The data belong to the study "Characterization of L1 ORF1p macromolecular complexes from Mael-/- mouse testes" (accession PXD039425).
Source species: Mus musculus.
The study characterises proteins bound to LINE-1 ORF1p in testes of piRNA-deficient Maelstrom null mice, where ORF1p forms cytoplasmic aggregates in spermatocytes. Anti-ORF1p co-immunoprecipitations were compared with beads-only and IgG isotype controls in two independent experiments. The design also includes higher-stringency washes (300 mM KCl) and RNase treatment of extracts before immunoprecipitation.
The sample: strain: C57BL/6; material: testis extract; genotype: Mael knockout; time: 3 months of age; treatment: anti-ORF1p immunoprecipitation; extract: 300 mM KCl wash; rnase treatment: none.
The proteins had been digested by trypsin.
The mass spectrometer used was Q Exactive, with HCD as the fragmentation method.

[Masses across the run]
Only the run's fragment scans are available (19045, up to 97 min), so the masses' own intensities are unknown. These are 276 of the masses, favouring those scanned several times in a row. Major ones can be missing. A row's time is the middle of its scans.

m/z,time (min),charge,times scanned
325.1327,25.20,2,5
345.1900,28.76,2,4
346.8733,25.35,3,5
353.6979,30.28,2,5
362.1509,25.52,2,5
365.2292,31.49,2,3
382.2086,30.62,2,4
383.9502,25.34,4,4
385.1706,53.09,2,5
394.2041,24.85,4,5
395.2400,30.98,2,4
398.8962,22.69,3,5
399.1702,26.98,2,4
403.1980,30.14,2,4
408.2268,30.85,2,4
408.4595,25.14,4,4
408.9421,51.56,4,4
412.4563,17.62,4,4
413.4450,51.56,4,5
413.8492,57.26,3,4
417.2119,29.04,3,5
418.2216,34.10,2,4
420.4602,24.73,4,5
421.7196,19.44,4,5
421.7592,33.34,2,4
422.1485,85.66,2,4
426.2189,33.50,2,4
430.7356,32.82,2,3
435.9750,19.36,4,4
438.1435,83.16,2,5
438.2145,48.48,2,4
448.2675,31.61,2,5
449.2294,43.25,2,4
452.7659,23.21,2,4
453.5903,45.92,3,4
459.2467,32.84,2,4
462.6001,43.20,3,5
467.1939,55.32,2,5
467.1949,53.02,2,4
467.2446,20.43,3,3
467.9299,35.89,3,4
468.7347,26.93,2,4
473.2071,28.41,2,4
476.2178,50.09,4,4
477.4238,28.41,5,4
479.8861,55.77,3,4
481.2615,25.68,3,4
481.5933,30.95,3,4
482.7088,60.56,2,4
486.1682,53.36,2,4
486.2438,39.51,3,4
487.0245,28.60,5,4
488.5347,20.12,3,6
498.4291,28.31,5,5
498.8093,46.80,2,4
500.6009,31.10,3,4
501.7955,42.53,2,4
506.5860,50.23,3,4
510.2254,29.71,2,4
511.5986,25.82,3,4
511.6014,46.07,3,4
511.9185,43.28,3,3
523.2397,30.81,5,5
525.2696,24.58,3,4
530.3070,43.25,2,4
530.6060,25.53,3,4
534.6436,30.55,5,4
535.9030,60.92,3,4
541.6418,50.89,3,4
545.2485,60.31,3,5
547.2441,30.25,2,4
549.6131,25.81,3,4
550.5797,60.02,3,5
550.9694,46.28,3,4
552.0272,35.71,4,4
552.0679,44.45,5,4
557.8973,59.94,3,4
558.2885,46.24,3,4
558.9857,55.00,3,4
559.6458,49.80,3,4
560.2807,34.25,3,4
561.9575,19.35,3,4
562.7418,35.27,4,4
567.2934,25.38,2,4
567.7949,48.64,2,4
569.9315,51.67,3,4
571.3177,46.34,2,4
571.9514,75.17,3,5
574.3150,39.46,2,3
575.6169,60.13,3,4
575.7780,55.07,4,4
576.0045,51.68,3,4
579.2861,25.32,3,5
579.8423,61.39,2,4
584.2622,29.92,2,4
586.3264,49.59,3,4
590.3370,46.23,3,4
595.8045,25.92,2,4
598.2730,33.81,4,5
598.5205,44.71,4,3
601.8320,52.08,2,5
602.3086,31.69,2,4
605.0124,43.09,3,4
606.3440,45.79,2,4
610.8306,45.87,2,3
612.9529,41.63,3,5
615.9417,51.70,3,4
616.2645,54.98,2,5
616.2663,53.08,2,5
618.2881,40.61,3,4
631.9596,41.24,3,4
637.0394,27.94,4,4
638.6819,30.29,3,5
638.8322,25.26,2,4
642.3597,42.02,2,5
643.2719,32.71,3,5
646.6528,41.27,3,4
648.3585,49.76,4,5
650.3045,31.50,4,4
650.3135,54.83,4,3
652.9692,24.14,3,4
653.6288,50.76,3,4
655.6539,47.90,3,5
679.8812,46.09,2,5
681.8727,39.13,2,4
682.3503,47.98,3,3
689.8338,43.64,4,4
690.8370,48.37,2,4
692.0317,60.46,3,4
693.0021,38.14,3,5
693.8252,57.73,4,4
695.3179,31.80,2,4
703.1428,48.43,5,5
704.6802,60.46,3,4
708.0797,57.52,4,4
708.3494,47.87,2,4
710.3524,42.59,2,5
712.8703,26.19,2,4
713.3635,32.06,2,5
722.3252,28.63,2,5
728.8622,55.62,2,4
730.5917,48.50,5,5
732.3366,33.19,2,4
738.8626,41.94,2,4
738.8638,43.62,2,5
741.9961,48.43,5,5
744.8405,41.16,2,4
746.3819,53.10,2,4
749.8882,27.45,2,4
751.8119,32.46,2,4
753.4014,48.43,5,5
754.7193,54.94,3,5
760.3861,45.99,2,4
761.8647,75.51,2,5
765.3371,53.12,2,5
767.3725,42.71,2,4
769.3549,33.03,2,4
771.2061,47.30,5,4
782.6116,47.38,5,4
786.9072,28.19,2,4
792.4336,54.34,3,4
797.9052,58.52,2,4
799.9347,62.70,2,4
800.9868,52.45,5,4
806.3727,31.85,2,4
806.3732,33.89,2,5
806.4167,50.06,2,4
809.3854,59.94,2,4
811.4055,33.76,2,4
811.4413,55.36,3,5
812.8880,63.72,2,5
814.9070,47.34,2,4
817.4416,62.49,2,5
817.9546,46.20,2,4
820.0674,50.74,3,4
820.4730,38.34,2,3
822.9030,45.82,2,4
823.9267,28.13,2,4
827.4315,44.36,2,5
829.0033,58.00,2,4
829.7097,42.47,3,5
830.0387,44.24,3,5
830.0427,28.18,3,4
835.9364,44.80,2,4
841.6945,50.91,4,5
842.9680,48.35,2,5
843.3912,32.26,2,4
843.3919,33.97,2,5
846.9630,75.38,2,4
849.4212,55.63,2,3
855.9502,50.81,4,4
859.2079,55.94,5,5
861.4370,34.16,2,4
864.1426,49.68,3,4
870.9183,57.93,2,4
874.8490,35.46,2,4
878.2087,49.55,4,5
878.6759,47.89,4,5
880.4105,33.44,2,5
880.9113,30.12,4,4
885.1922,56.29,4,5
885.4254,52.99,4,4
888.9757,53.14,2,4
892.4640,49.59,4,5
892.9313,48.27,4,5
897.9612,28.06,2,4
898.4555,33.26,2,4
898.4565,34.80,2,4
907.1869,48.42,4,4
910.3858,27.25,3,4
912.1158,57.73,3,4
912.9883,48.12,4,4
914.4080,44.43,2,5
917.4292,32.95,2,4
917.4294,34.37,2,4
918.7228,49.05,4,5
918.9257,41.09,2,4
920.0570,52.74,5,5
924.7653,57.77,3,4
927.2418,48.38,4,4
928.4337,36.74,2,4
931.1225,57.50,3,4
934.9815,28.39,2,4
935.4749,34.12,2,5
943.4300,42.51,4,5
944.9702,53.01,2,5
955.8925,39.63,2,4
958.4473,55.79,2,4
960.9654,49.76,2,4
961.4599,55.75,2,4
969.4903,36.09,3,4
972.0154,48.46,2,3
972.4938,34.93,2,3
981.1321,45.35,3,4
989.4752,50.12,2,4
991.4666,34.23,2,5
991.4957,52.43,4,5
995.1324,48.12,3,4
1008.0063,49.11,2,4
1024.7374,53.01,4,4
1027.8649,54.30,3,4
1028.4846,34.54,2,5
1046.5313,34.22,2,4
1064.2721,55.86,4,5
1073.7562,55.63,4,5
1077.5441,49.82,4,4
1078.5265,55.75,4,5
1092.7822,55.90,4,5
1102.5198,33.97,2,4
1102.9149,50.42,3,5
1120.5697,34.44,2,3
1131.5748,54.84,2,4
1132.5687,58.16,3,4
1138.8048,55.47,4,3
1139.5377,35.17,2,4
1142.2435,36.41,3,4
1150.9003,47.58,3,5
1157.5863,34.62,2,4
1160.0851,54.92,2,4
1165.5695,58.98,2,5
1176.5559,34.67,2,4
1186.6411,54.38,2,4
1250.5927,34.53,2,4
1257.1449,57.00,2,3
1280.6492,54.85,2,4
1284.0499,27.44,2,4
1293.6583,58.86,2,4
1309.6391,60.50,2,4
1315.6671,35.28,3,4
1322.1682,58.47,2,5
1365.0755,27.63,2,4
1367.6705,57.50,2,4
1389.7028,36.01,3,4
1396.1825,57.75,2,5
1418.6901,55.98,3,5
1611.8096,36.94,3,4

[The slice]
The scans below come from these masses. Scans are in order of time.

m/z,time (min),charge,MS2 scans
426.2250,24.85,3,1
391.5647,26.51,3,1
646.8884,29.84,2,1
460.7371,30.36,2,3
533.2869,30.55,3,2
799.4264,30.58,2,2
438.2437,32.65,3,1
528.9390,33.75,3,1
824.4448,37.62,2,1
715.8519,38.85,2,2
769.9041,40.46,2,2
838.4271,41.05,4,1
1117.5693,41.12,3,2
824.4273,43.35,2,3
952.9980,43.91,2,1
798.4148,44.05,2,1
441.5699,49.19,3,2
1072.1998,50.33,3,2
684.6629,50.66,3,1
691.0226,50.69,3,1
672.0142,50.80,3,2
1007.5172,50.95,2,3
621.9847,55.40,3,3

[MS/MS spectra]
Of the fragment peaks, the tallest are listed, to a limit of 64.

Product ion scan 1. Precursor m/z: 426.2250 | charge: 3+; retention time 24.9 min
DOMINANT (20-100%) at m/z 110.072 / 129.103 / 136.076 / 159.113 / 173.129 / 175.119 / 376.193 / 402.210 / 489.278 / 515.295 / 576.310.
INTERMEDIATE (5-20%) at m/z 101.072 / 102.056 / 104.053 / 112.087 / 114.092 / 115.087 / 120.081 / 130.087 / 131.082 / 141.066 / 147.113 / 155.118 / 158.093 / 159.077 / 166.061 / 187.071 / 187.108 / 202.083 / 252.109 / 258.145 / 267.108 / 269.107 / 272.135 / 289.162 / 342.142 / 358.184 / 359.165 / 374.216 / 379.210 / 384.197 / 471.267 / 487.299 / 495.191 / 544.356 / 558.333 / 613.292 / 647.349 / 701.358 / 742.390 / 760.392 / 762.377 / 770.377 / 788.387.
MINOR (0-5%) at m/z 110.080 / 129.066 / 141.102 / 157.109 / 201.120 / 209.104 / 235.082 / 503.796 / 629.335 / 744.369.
Sequences that fit: {"RSGTIDASISNR": "99%"}
Annotated peaks:
* 112.087 = imm R-NH3
* 131.082 = GT-CO internal
* 141.066 = GT-H2O internal
* 157.109 = y1-H2O
* 158.093 = y1-NH3
* 159.077 = GT internal
* 175.119 = y1
* 187.071 = DA internal
* 202.083 = SN internal
* 272.135 = y2-NH3
* 289.162 = y2
* 358.184 = y3-H2O
* 359.165 = y3-NH3
* 374.216 = a4
* 376.193 = y3
* 384.197 = b4-H2O
* 402.210 = b4
* 471.267 = y4-H2O
* 487.299 = a5
* 489.278 = y4
* 515.295 = b5
* 576.310 = y5
* 613.292 = b6-NH3
* 629.335 = y6-H2O
* 647.349 = y6
* 701.358 = b7
* 744.369 = y7-H2O
* 760.392 = a8
* 762.377 = y7
* 770.377 = b8-H2O
* 788.387 = b8

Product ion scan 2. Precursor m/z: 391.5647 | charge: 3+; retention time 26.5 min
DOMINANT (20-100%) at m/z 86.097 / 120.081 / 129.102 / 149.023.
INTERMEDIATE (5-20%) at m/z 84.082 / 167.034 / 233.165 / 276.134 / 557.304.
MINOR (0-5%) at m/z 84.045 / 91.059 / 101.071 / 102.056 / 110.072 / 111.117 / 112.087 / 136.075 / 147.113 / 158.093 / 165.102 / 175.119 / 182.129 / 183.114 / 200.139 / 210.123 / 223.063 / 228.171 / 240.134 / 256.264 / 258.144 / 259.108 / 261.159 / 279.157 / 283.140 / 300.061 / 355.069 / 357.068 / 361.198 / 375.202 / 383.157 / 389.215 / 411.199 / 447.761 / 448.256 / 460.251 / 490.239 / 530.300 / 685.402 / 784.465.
Sequences that fit: {"LFQVKPANQK": "99%"}
Annotated peaks:
* 84.045 = imm Q-NH3
* 84.082 = imm K-NH3
* 86.097 = imm L/I
* 101.071 = imm Q
* 120.081 = imm F
* 129.102 = y1-H2O
* 147.113 = y1
* 233.165 = a2
* 258.144 = y2-NH3
* 261.159 = b2
* 279.157 = y5^2+
* 283.140 = PAN internal
* 375.202 = FQV internal
* 389.215 = b3
* 411.199 = PANQ internal
* 448.256 = y8-NH3^2+
* 460.251 = y4
* 530.300 = y9^2+
* 557.304 = y5
* 685.402 = y6
* 784.465 = b7

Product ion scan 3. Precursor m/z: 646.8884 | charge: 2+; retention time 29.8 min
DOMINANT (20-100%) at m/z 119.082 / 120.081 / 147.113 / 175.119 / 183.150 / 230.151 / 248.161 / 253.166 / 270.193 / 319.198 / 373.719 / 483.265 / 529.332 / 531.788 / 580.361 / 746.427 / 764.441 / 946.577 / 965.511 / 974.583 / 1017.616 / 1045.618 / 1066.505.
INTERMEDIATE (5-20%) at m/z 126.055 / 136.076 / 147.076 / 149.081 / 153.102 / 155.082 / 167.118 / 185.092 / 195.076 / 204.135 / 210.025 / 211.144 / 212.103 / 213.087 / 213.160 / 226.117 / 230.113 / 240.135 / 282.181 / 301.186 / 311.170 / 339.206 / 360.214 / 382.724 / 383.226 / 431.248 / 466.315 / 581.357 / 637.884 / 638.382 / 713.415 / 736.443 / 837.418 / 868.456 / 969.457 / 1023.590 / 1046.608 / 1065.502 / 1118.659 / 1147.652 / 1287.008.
Sequences that fit: {"LRPVNPSPLATK": "99%"}
Annotated peaks:
* 147.113 = y1
* 183.150 = PL-CO internal
* 185.092 = PS internal
* 211.144 = PL internal
* 212.103 = NP internal
* 230.151 = y2-H2O
* 248.161 = y2
* 253.166 = b2-NH3
* 270.193 = b2
* 282.181 = PLA internal
* 301.186 = y3-H2O
* 311.170 = PVN internal
* 319.198 = y3
* 339.206 = b6^2+
* 373.719 = b7-H2O^2+
* 382.724 = b7^2+
* 383.226 = PLAT internal
* 431.248 = b8^2+
* 466.315 = b4
* 529.332 = y5
* 580.361 = b5
* 637.884 = prec-H2O^2+
* 638.382 = prec-NH3^2+
* 713.415 = y7
* 736.443 = a7
* 746.427 = b7-H2O
* 764.441 = b7
* 974.583 = b9
* 1017.616 = a10
* 1023.590 = y10
* 1045.618 = b10

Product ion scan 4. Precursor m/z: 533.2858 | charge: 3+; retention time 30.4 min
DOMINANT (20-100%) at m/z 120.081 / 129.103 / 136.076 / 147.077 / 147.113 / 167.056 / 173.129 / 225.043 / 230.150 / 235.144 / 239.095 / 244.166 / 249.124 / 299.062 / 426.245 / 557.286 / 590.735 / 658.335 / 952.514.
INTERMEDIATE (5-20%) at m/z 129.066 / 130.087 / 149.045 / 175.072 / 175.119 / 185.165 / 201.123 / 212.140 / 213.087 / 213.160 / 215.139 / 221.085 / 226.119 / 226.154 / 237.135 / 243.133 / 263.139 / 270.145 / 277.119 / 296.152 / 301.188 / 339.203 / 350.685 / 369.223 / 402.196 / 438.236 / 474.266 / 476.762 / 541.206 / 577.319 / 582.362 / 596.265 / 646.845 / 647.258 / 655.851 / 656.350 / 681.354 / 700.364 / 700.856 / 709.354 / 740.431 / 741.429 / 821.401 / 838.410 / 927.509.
Sequences that fit: {"SSIETKPDASPQLPK": "99%"}
Annotated peaks:
* 129.103 = y1-H2O
* 130.087 = y1-NH3
* 147.077 = a2
* 147.113 = y1
* 175.072 = b2
* 226.154 = y2-H2O
* 244.166 = y2
* 270.145 = b3-H2O
* 339.203 = PQL internal
* 476.762 = y9^2+
* 582.362 = y5
* 596.265 = PDASPQ internal
* 646.845 = y12-H2O^2+
* 655.851 = y12^2+
* 656.350 = y12^2+ M+1
* 740.431 = y7
* 952.514 = y9

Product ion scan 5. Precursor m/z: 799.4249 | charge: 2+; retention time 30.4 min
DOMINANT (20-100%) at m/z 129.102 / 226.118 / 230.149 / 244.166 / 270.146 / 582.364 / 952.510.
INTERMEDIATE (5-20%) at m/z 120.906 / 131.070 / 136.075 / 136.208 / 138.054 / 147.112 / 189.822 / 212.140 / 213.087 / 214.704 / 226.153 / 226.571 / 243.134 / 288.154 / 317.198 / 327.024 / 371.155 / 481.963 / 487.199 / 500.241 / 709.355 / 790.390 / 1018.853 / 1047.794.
The same neutral mass as scan 4, at another charge and at about the same time. The peaks in common include that scan's y1, y2, y5 and y9.
Sequences that fit: {"SSIETKPDASPQLPK": "90%"}
Annotated peaks:
* 129.102 = y1-H2O
* 147.112 = y1
* 212.140 = TK-H2O internal
* 213.087 = PD internal
* 226.118 = PQ internal
* 226.153 = y2-H2O
* 230.149 = TK internal
* 243.134 = IE internal
* 244.166 = y2
* 270.146 = b3-H2O
* 288.154 = b3
* 371.155 = PDAS internal
* 500.241 = b5-H2O
* 582.364 = y5
* 952.510 = y9

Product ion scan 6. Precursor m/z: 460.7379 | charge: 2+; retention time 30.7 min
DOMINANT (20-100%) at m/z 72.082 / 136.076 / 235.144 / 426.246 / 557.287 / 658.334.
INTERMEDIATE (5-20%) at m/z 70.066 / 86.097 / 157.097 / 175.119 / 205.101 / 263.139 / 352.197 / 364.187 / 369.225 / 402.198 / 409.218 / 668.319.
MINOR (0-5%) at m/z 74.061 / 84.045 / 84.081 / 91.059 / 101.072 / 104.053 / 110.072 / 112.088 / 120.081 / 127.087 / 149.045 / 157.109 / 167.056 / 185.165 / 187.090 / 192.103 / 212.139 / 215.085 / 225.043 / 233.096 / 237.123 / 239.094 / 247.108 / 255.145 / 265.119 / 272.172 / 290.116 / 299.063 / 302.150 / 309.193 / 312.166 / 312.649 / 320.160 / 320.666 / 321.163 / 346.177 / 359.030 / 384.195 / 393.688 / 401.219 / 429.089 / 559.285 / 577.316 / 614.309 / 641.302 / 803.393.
Sequences that fit: {"VYTMGPPR": "99%"}
Annotated peaks:
* 70.066 = imm P
* 72.082 = imm V
* 74.061 = imm T
* 104.053 = imm M
* 112.088 = imm R-NH3
* 136.076 = imm Y
* 157.109 = y1-H2O
* 175.119 = y1
* 205.101 = TM-CO internal
* 215.085 = TM-H2O internal
* 233.096 = TM internal
* 235.144 = a2
* 237.123 = YT-CO internal
* 247.108 = YT-H2O internal
* 255.145 = y2-NH3
* 263.139 = b2
* 265.119 = YT internal
* 272.172 = y2
* 290.116 = TMG internal
* 320.666 = y6-H2O^2+
* 346.177 = b3-H2O
* 352.197 = y3-NH3
* 364.187 = b3
* 369.225 = y3
* 402.198 = y7-H2O^2+
* 409.218 = y4-NH3
* 426.246 = y4
* 557.287 = y5
* 641.302 = y6-NH3
* 658.334 = y6
* 803.393 = y7-H2O

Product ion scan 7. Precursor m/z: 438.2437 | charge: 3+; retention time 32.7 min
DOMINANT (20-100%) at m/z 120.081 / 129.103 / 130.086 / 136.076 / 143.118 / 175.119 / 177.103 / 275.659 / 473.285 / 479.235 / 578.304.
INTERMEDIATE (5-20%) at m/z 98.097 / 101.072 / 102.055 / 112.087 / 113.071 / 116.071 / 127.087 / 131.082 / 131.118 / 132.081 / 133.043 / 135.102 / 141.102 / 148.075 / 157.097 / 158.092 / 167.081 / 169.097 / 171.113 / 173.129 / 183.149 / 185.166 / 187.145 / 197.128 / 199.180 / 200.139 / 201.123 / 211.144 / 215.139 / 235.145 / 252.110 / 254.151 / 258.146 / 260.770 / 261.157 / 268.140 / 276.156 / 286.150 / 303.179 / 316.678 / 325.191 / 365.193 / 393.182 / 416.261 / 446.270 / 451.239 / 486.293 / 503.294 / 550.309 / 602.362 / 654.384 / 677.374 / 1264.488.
Sequences that fit: {"(cam)-GLHNVVYGIQR": "45%", "GLH(cam)NVVYGIQR": "45%"}
The fragments leave the site open.
Annotated peaks for the first candidate:
* 101.072 = imm Q
* 112.087 = imm R-NH3
* 136.076 = imm Y
* 158.092 = y1-NH3
* 175.119 = y1
* 200.139 = a2
* 286.150 = y2-NH3
* 303.179 = y2
* 365.193 = b3
* 416.261 = y3
* 451.239 = a4
* 473.285 = y4
* 479.235 = b4
* 550.309 = a5
* 578.304 = b5
* 677.374 = b6

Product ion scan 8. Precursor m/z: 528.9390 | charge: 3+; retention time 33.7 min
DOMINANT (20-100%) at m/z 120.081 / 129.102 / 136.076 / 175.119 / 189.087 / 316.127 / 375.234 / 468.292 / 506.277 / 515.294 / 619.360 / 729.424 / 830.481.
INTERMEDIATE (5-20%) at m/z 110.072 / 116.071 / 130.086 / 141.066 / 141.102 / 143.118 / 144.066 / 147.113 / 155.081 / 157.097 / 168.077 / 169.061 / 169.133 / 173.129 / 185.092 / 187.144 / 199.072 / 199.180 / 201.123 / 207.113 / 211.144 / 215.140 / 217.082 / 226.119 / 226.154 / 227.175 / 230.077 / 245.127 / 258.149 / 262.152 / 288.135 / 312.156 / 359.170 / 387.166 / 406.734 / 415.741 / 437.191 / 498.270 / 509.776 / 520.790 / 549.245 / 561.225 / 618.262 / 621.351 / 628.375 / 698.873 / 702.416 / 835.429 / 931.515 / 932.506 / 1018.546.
Sequences that fit: {"QGFAYSTTTIPKDR": "99%"}
Annotated peaks:
* 120.081 = imm F
* 136.076 = imm Y
* 168.077 = b2-H2O
* 169.061 = b2-NH3
* 175.119 = y1
* 187.144 = TI-CO internal
* 189.087 = ST internal
* 211.144 = IP internal
* 215.140 = TI internal
* 226.154 = PK internal
* 258.149 = y4^2+
* 316.127 = b3-NH3
* 387.166 = b4-NH3
* 406.734 = y7-H2O^2+
* 415.741 = y7^2+
* 498.270 = y4-NH3
* 509.776 = y9^2+
* 515.294 = y4
* 549.245 = b5-H2O
* 628.375 = y5
* 729.424 = y6
* 830.481 = y7
* 931.515 = y8
* 1018.546 = y9

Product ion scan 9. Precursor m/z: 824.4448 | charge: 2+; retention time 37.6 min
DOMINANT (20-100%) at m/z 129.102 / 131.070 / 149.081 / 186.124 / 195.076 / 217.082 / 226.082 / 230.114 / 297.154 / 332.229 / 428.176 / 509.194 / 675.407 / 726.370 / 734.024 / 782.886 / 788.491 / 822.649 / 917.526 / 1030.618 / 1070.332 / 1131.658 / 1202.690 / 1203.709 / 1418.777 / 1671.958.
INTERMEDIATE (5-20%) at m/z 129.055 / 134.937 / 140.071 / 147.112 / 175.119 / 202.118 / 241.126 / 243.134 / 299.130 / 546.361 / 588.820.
Sequences that fit: {"TQSEATLEIETLGKK": "99%"}
Annotated peaks:
* 129.102 = y1-H2O
* 147.112 = y1
* 186.124 = GK internal
* 202.118 = a2
* 217.082 = SE internal
* 230.114 = b2
* 243.134 = LE internal
* 299.130 = b3-H2O
* 332.229 = y3
* 428.176 = b4-H2O
* 546.361 = y5
* 675.407 = y6
* 788.491 = y7
* 917.526 = y8
* 1030.618 = y9
* 1131.658 = y10
* 1202.690 = y11
* 1418.777 = y13

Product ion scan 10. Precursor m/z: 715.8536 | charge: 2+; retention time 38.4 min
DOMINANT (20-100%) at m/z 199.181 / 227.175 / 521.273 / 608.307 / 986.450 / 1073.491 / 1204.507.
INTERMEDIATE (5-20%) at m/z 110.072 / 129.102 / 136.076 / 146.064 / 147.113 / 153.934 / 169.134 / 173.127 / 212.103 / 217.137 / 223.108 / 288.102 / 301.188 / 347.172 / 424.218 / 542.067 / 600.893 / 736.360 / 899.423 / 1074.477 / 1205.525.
Sequences that fit: {"LLMSSYQSPGGYK": "99%"}
Annotated peaks:
* 129.102 = y1-H2O
* 136.076 = imm Y
* 147.113 = y1
* 199.181 = a2
* 212.103 = PGG internal
* 227.175 = b2
* 424.218 = y4
* 521.273 = y5
* 608.307 = y6
* 736.360 = y7
* 899.423 = y8
* 986.450 = y9
* 1073.491 = y10

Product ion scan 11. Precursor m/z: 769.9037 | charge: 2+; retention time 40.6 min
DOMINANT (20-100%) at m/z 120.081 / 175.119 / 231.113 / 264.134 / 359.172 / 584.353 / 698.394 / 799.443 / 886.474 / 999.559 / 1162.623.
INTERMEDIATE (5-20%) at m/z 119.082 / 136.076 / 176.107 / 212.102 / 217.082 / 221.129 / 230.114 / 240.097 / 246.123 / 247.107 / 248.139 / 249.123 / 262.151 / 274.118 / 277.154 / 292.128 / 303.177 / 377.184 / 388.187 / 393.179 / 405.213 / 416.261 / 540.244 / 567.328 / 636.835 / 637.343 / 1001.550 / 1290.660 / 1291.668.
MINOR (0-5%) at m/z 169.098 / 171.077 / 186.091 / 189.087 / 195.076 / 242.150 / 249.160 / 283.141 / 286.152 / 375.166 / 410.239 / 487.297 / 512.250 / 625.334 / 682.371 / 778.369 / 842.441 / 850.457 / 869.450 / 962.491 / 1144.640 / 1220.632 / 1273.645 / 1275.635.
Sequences that fit: {"FTQYLSTNPALQR": "99%"}
Annotated peaks:
* 120.081 = imm F
* 136.076 = imm Y
* 169.098 = PA internal
* 171.077 = ST-H2O internal
* 175.119 = y1
* 189.087 = ST internal
* 212.102 = NP internal
* 221.129 = a2
* 230.114 = TQ internal
* 231.113 = b2-H2O
* 242.150 = LQ internal
* 249.123 = b2
* 249.160 = YL-CO internal
* 264.134 = QY-CO internal
* 277.154 = YL internal
* 283.141 = NPA internal
* 286.152 = y2-NH3
* 292.128 = QY internal
* 303.177 = y2
* 359.172 = b3-H2O
* 375.166 = TQY-H2O internal
* 377.184 = b3
* 393.179 = TQY internal
* 405.213 = QYL internal
* 410.239 = PALQ internal
* 416.261 = y3
* 487.297 = y4
* 512.250 = a4
* 540.244 = b4
* 567.328 = y5-NH3
* 584.353 = y5
* 636.835 = y11-H2O^2+
* 637.343 = y11-H2O^2+ M+1
* 698.394 = y6
* 799.443 = y7
* 869.450 = y8-NH3
* 886.474 = y8
* 999.559 = y9
* 1162.623 = y10
* 1273.645 = y11-NH3

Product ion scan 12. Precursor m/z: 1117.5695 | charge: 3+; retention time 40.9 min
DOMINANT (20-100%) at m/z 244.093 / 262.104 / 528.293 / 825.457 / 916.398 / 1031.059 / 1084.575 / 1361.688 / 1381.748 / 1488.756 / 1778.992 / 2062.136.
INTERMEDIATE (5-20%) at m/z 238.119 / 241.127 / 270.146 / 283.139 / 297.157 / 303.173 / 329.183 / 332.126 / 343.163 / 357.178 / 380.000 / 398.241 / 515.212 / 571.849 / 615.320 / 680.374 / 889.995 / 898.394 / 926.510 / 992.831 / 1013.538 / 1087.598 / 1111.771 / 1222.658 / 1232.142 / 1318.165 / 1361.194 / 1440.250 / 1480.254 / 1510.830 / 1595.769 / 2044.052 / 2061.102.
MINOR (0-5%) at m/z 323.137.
Sequences that fit: {"SSSLPSASGDSSNLPNAPATKPSIASTPLSPQAGR": "90%"}
Annotated peaks:
* 244.093 = b3-H2O
* 262.104 = b3
* 270.146 = PAT internal
* 283.139 = PNA internal
* 297.157 = PQA internal
* 303.173 = y3
* 343.163 = PSAS internal
* 357.178 = b4-H2O
* 398.241 = PATK internal
* 515.212 = PSASGD internal
* 528.293 = y5
* 615.320 = y6
* 825.457 = y8
* 889.995 = y18^2+
* 926.510 = y9
* 1013.538 = y10
* 1031.059 = y21^2+
* 1084.575 = y11
* 1087.598 = y22^2+
* 1222.658 = y25-H2O^2+
* 1361.194 = y28^2+
* 1361.688 = y28^2+ M+1
* 1381.748 = y14
* 1440.250 = y30^2+
* 1480.254 = y31-NH3^2+
* 1488.756 = y31^2+
* 1778.992 = y18
* 2061.102 = y21

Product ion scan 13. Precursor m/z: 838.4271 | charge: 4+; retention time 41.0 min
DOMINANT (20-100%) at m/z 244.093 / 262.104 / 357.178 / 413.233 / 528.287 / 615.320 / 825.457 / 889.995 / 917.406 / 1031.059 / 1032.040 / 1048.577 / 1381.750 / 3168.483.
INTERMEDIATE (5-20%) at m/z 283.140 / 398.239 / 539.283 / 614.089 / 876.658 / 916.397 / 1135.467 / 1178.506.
Same neutral mass as scan 12, in a different charge state and at about the same time. Recurring here: scan 12's b3, y5, y6, y8, y14, y18^2+ and y21^2+.
Sequences that fit: {"SSSLPSASGDSSNLPNAPATKPSIASTPLSPQAGR": "60%", "something unlisted": "40%"}
Annotated peaks:
* 244.093 = b3-H2O
* 262.104 = b3
* 283.140 = PNA internal
* 357.178 = b4-H2O
* 398.239 = PATK internal
* 413.233 = y8^2+
* 528.287 = y5
* 615.320 = y6
* 825.457 = y8
* 889.995 = y18^2+
* 1031.059 = y21^2+
* 1381.750 = y14

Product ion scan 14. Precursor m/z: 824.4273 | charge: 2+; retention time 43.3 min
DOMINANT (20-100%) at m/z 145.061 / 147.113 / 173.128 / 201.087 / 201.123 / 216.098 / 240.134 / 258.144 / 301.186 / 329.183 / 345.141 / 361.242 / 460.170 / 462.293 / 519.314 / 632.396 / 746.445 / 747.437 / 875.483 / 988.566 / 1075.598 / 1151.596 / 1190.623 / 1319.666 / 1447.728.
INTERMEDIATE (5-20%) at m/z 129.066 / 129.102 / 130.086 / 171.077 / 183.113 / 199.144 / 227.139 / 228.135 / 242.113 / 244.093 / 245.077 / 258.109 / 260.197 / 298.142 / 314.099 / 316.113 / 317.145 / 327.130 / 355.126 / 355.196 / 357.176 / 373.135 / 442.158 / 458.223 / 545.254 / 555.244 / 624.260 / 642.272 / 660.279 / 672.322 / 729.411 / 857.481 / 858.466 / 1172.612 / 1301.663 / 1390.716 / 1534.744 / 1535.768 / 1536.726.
Sequences that fit: {"ISGAEDSIENIGTTIK": "99%"}
Annotated peaks:
* 129.066 = GA internal
* 129.102 = y1-H2O
* 130.086 = y1-NH3
* 145.061 = SG internal
* 147.113 = y1
* 173.128 = a2
* 183.113 = b2-H2O
* 201.087 = AE internal
* 201.123 = b2
* 216.098 = SGA internal
* 228.135 = NI internal
* 240.134 = b3-H2O
* 244.093 = EN internal
* 245.077 = ED internal
* 258.109 = GAE internal
* 258.144 = b3
* 260.197 = y2
* 301.186 = a4
* 316.113 = AED internal
* 329.183 = b4
* 345.141 = SGAE internal
* 357.176 = IEN internal
* 361.242 = y3
* 373.135 = GAED internal
* 458.223 = b5
* 462.293 = y4
* 519.314 = y5
* 555.244 = b6-H2O
* 632.396 = y6
* 642.272 = b7-H2O
* 660.279 = b7
* 729.411 = y7-NH3
* 746.445 = y7
* 857.481 = y8-H2O
* 858.466 = y8-NH3
* 875.483 = y8
* 988.566 = y9
* 1075.598 = y10
* 1172.612 = y11-H2O
* 1190.623 = y11
* 1301.663 = y12-H2O
* 1319.666 = y12
* 1390.716 = y13
* 1447.728 = y14
* 1534.744 = y15

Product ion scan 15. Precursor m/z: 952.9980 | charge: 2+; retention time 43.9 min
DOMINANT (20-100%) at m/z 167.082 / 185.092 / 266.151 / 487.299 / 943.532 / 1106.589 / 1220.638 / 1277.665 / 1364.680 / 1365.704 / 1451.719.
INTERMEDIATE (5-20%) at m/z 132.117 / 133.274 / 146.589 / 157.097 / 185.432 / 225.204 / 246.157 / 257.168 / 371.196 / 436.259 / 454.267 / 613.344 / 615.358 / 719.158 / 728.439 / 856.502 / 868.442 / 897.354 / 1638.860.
Sequences that fit: {"GLPSVSSGNYSQLQLQAR": "99%"}
Annotated peaks:
* 157.097 = PS-CO internal
* 167.082 = PS-H2O internal
* 185.092 = PS internal
* 246.157 = y2
* 436.259 = b5-H2O
* 454.267 = b5
* 487.299 = y4
* 615.358 = y5
* 728.439 = y6
* 856.502 = y7
* 943.532 = y8
* 1106.589 = y9
* 1220.638 = y10
* 1277.665 = y11
* 1364.680 = y12
* 1451.719 = y13

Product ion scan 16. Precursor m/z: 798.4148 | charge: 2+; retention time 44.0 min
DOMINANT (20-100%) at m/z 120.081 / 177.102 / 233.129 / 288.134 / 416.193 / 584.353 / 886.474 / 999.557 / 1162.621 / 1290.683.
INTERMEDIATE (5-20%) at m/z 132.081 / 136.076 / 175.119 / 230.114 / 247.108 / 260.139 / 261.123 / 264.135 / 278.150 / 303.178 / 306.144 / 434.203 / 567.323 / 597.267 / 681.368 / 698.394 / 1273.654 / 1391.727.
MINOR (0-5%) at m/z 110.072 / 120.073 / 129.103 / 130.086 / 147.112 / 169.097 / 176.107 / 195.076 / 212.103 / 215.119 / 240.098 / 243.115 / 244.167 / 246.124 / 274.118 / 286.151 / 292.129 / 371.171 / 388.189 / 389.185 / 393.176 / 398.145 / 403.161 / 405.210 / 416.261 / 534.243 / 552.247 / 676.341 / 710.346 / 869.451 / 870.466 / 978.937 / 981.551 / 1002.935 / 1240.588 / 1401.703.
Against scan 11, this peptide measures about 57.02 Da heavier. Recurring here: that scan's y1, y2, y3, y5, y6, y8, y9 and y10. Shifted by that mass: that scan's b2 to 306.144, b3 to 434.203, b4 to 597.267.
Sequences that fit: {"(cam)-FTQYLSTNPALQR": "85%", "something unlisted": "15%"}
Annotated peaks:
* 120.081 = imm F
* 136.076 = imm Y
* 169.097 = PA internal
* 175.119 = y1
* 177.102 = a1
* 212.103 = NP internal
* 230.114 = TQ internal
* 264.135 = QY-CO internal
* 278.150 = a2
* 286.151 = y2-NH3
* 288.134 = b2-H2O
* 292.129 = QY internal
* 303.178 = y2
* 306.144 = b2
* 393.176 = TQY internal
* 405.210 = QYL internal
* 416.193 = b3-H2O
* 416.261 = y3
* 434.203 = b3
* 567.323 = y5-NH3
* 584.353 = y5
* 597.267 = b4
* 681.368 = y6-NH3
* 698.394 = y6
* 710.346 = b5
* 869.451 = y8-NH3
* 886.474 = y8
* 981.551 = y9-H2O
* 999.557 = y9
* 1162.621 = y10
* 1273.654 = y11-NH3
* 1290.683 = y11
* 1391.727 = y12

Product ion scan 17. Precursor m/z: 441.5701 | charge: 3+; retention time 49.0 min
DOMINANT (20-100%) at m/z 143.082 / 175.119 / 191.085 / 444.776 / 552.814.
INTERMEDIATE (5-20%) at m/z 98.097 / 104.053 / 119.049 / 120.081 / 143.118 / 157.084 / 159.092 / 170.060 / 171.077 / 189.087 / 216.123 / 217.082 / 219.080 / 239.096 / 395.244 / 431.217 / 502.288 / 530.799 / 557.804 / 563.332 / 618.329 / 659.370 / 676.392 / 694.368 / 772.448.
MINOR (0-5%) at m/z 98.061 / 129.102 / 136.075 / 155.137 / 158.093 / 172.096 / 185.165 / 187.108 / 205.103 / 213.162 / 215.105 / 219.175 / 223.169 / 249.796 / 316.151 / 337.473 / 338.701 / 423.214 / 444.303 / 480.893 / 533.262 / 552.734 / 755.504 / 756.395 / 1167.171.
Sequences that fit: {"SMTDVLTMLRR": "99%"}
Annotated peaks:
* 104.053 = imm M
* 158.093 = y1-NH3
* 175.119 = y1
* 185.165 = VL-CO internal
* 187.108 = DV-CO internal
* 189.087 = TD-CO internal
* 191.085 = a2
* 213.162 = VL internal
* 215.105 = DV internal
* 217.082 = TD internal
* 219.080 = b2
* 316.151 = TDV internal
* 338.701 = y5^2+
* 395.244 = y6^2+
* 444.303 = y3
* 444.776 = y7^2+
* 502.288 = y8^2+
* 552.814 = y9^2+
* 618.329 = y10^2+
* 659.370 = y5-NH3
* 676.392 = y5
* 772.448 = y6-NH3

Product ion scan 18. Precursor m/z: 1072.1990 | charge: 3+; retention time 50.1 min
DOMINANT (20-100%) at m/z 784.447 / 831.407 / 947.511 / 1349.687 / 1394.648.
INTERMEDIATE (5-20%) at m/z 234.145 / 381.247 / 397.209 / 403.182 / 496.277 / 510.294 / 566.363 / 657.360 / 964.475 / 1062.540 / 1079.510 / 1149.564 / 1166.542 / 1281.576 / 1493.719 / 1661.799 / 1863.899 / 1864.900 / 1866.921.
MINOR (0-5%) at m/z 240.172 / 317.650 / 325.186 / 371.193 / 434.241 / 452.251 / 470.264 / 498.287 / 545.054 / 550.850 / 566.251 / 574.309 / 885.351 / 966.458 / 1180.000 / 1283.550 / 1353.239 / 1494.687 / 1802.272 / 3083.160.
Sequences that fit: not identified

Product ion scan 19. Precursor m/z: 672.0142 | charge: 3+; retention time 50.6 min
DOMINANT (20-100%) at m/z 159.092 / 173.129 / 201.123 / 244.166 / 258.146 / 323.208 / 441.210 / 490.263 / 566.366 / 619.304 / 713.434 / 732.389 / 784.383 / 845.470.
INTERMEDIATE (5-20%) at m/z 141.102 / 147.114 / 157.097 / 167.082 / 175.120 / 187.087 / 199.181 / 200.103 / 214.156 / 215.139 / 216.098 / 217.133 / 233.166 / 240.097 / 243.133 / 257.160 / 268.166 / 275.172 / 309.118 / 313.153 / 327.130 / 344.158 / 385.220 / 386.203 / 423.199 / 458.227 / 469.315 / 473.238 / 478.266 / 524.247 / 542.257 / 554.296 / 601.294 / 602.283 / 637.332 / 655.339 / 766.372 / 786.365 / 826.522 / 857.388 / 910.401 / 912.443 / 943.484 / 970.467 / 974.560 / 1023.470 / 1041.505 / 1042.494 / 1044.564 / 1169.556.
Sequences that fit: {"LPQSQTEWAQLLESQQK": "98%"}
Annotated peaks:
* 147.114 = y1
* 159.092 = imm W
* 200.103 = AQ internal
* 215.139 = LE-CO internal
* 216.098 = QS internal
* 243.133 = LE internal
* 257.160 = y2-H2O
* 258.146 = y2-NH3
* 275.172 = y2
* 313.153 = PQS internal
* 344.158 = QSQ internal
* 385.220 = y3-H2O
* 386.203 = y3-NH3
* 441.210 = PQSQ internal
* 458.227 = LESQ internal
* 473.238 = y4-NH3
* 478.266 = y8-H2O^2+
* 490.263 = y4
* 542.257 = PQSQT internal
* 554.296 = b5
* 601.294 = y5-H2O
* 602.283 = y5-NH3
* 619.304 = y5
* 637.332 = b6-H2O
* 655.339 = b6
* 732.389 = y6
* 766.372 = b7-H2O
* 784.383 = b7
* 845.470 = y7
* 970.467 = b8
* 1023.470 = b9-H2O
* 1041.505 = b9
* 1044.564 = y9
* 1169.556 = b10

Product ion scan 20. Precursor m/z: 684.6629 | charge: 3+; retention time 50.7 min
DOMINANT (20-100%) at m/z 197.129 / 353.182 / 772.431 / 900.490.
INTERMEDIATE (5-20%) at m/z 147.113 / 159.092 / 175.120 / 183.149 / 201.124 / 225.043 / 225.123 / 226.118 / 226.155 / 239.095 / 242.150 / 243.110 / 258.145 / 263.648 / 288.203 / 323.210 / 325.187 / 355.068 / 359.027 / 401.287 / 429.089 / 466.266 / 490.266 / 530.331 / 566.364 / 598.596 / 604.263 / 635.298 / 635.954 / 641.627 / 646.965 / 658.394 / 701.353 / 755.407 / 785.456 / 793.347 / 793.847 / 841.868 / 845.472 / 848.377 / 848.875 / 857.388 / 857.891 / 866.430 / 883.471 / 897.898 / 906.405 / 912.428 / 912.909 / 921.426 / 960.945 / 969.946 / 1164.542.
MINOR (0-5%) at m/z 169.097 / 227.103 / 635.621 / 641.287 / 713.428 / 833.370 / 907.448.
Sequences that fit: {"LPQSQTEWAQLLESQQK with a calcium ion in place of two protons (+37.947 Da); the site is not settled": "40%", "something unlisted": "60%"}
Annotated peaks:
* 147.113 = y1
* 159.092 = imm W
* 183.149 = a2
* 258.145 = y2-NH3
* 490.266 = y4
* 646.965 = y16^3+
* 845.472 = y7
* 848.377 = y14-H2O^2+
* 848.875 = y14-NH3^2+
* 857.388 = y14^2+
* 857.891 = y14^2+ M+1
* 912.428 = y15-H2O^2+
* 912.909 = y15-NH3^2+
* 921.426 = y15^2+
* 960.945 = y16-H2O^2+
* 969.946 = y16^2+

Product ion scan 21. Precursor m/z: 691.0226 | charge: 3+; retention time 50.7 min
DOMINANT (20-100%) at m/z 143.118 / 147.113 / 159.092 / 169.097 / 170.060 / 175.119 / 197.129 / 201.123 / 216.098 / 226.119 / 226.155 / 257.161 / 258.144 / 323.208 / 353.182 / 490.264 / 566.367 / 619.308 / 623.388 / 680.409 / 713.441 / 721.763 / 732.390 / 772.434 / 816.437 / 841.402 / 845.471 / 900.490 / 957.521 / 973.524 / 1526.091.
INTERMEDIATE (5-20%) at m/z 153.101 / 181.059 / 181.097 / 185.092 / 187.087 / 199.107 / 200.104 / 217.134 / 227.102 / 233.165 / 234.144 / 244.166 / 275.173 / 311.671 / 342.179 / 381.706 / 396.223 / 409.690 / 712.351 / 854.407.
Against scan 19, this peptide measures about 57.03 Da heavier. Recurring here: that scan's y1, y2, y4, y5, y6 and y7. Moved by the same mass: scan 19's b6 to 712.351, b7 to 841.402.
Sequences that fit: {"(cam)-LPQSQTEWAQLLESQQK": "75%", "something unlisted": "25%"}
Annotated peaks:
* 143.118 = a1
* 147.113 = y1
* 159.092 = imm W
* 257.161 = y2-H2O
* 258.144 = y2-NH3
* 275.173 = y2
* 396.223 = b3
* 490.264 = y4
* 619.308 = y5
* 712.351 = b6
* 732.390 = y6
* 841.402 = b7
* 845.471 = y7
* 973.524 = y8

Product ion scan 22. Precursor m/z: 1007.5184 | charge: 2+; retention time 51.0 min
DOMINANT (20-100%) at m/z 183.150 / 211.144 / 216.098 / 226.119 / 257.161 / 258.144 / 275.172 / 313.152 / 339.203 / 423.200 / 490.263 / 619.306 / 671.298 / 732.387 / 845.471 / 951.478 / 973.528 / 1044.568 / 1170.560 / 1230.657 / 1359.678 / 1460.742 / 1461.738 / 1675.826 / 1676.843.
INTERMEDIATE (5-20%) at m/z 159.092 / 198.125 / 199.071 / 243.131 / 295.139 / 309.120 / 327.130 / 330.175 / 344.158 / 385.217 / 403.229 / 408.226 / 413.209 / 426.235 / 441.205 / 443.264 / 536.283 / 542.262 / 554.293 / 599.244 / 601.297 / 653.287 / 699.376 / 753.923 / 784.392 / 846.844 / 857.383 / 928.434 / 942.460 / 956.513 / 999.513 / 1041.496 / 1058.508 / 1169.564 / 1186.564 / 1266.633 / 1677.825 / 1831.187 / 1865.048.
Same neutral mass as scan 19, in a different charge state and at about the same time. Recurring here: scan 19's b9, b10, y2, y4, y5, y6, y7 and y9.
Sequences that fit: {"LPQSQTEWAQLLESQQK": "99%"}
Annotated peaks:
* 159.092 = imm W
* 183.150 = a2
* 198.125 = PQ-CO internal
* 211.144 = b2
* 216.098 = QS internal
* 226.119 = PQ internal
* 257.161 = y2-H2O
* 258.144 = y2-NH3
* 275.172 = y2
* 295.139 = PQS-H2O internal
* 313.152 = PQS internal
* 339.203 = b3
* 344.158 = QSQ internal
* 385.217 = y3-H2O
* 403.229 = y3
* 408.226 = b4-H2O
* 426.235 = b4
* 490.263 = y4
* 536.283 = b5-H2O
* 554.293 = b5
* 601.297 = y5-H2O
* 619.306 = y5
* 671.298 = PQSQTE internal
* 732.387 = y6
* 784.392 = b7
* 845.471 = y7
* 942.460 = y16-NH3^2+
* 956.513 = y8-NH3
* 973.528 = y8
* 1041.496 = b9
* 1044.568 = y9
* 1169.564 = b10
* 1170.560 = b10 M+1
* 1230.657 = y10
* 1359.678 = y11
* 1460.742 = y12
* 1461.738 = y12 M+1
* 1675.826 = y14
* 1676.843 = y14 M+1

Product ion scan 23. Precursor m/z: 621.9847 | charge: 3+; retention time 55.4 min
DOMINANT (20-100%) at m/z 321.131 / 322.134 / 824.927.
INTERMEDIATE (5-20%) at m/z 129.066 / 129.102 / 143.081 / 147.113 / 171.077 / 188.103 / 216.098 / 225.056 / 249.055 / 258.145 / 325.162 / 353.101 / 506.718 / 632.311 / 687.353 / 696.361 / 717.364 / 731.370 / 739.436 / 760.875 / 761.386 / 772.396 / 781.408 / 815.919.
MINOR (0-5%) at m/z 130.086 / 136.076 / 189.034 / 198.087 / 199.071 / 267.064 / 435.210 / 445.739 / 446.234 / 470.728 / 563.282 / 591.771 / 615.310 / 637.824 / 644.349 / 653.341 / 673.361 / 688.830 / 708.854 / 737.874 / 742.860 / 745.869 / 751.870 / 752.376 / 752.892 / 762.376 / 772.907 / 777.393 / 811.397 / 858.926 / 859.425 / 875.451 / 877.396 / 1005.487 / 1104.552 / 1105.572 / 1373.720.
Sequences that fit: {"NTSGLSSLVDLGPPLVEK with a calcium ion in place of two protons (+37.947 Da); the site is not settled": "90%"}
Annotated peaks:
* 129.102 = y1-H2O
* 130.086 = y1-NH3
* 147.113 = y1
* 188.103 = a2
* 198.087 = b2-H2O
* 199.071 = b2-NH3
* 216.098 = b2
* 258.145 = y2-H2O
* 687.353 = y13-H2O^2+
* 696.361 = y13^2+
* 739.436 = y7
* 752.892 = y14^2+
* 772.396 = y15-H2O^2+
* 772.907 = y15-NH3^2+
* 781.408 = y15^2+
* 815.919 = y16-H2O^2+
* 824.927 = y16^2+
* 875.451 = y17^2+
* 1005.487 = y9
* 1104.552 = y10

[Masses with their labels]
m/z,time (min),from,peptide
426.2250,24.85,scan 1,RSGTIDASISNR
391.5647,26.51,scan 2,LFQVKPANQK
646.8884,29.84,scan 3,LRPVNPSPLATK
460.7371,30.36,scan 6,VYTMGPPR
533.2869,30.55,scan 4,SSIETKPDASPQLPK
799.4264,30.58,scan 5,SSIETKPDASPQLPK
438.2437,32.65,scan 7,(cam)-GLHNVVYGIQR (site uncertain)
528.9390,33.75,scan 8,QGFAYSTTTIPKDR
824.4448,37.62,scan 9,TQSEATLEIETLGKK
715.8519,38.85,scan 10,LLMSSYQSPGGYK
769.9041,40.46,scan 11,FTQYLSTNPALQR
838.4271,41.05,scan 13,SSSLPSASGDSSNLPNAPATKPSIASTPLSPQAGR (uncertain)
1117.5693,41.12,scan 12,SSSLPSASGDSSNLPNAPATKPSIASTPLSPQAGR
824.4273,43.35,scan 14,ISGAEDSIENIGTTIK
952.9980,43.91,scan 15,GLPSVSSGNYSQLQLQAR
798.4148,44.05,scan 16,(cam)-FTQYLSTNPALQR
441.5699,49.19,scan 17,SMTDVLTMLRR
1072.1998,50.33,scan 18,no label
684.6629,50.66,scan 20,LPQSQTEWAQLLESQQK with a calcium ion in place of two protons (+37.947 Da); the site is not settled (only a guess)
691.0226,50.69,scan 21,(cam)-LPQSQTEWAQLLESQQK (uncertain)
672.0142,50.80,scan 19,LPQSQTEWAQLLESQQK
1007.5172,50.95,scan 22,LPQSQTEWAQLLESQQK
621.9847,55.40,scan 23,NTSGLSSLVDLGPPLVEK + a calcium ion in place of two protons (+37.947 Da) (site open)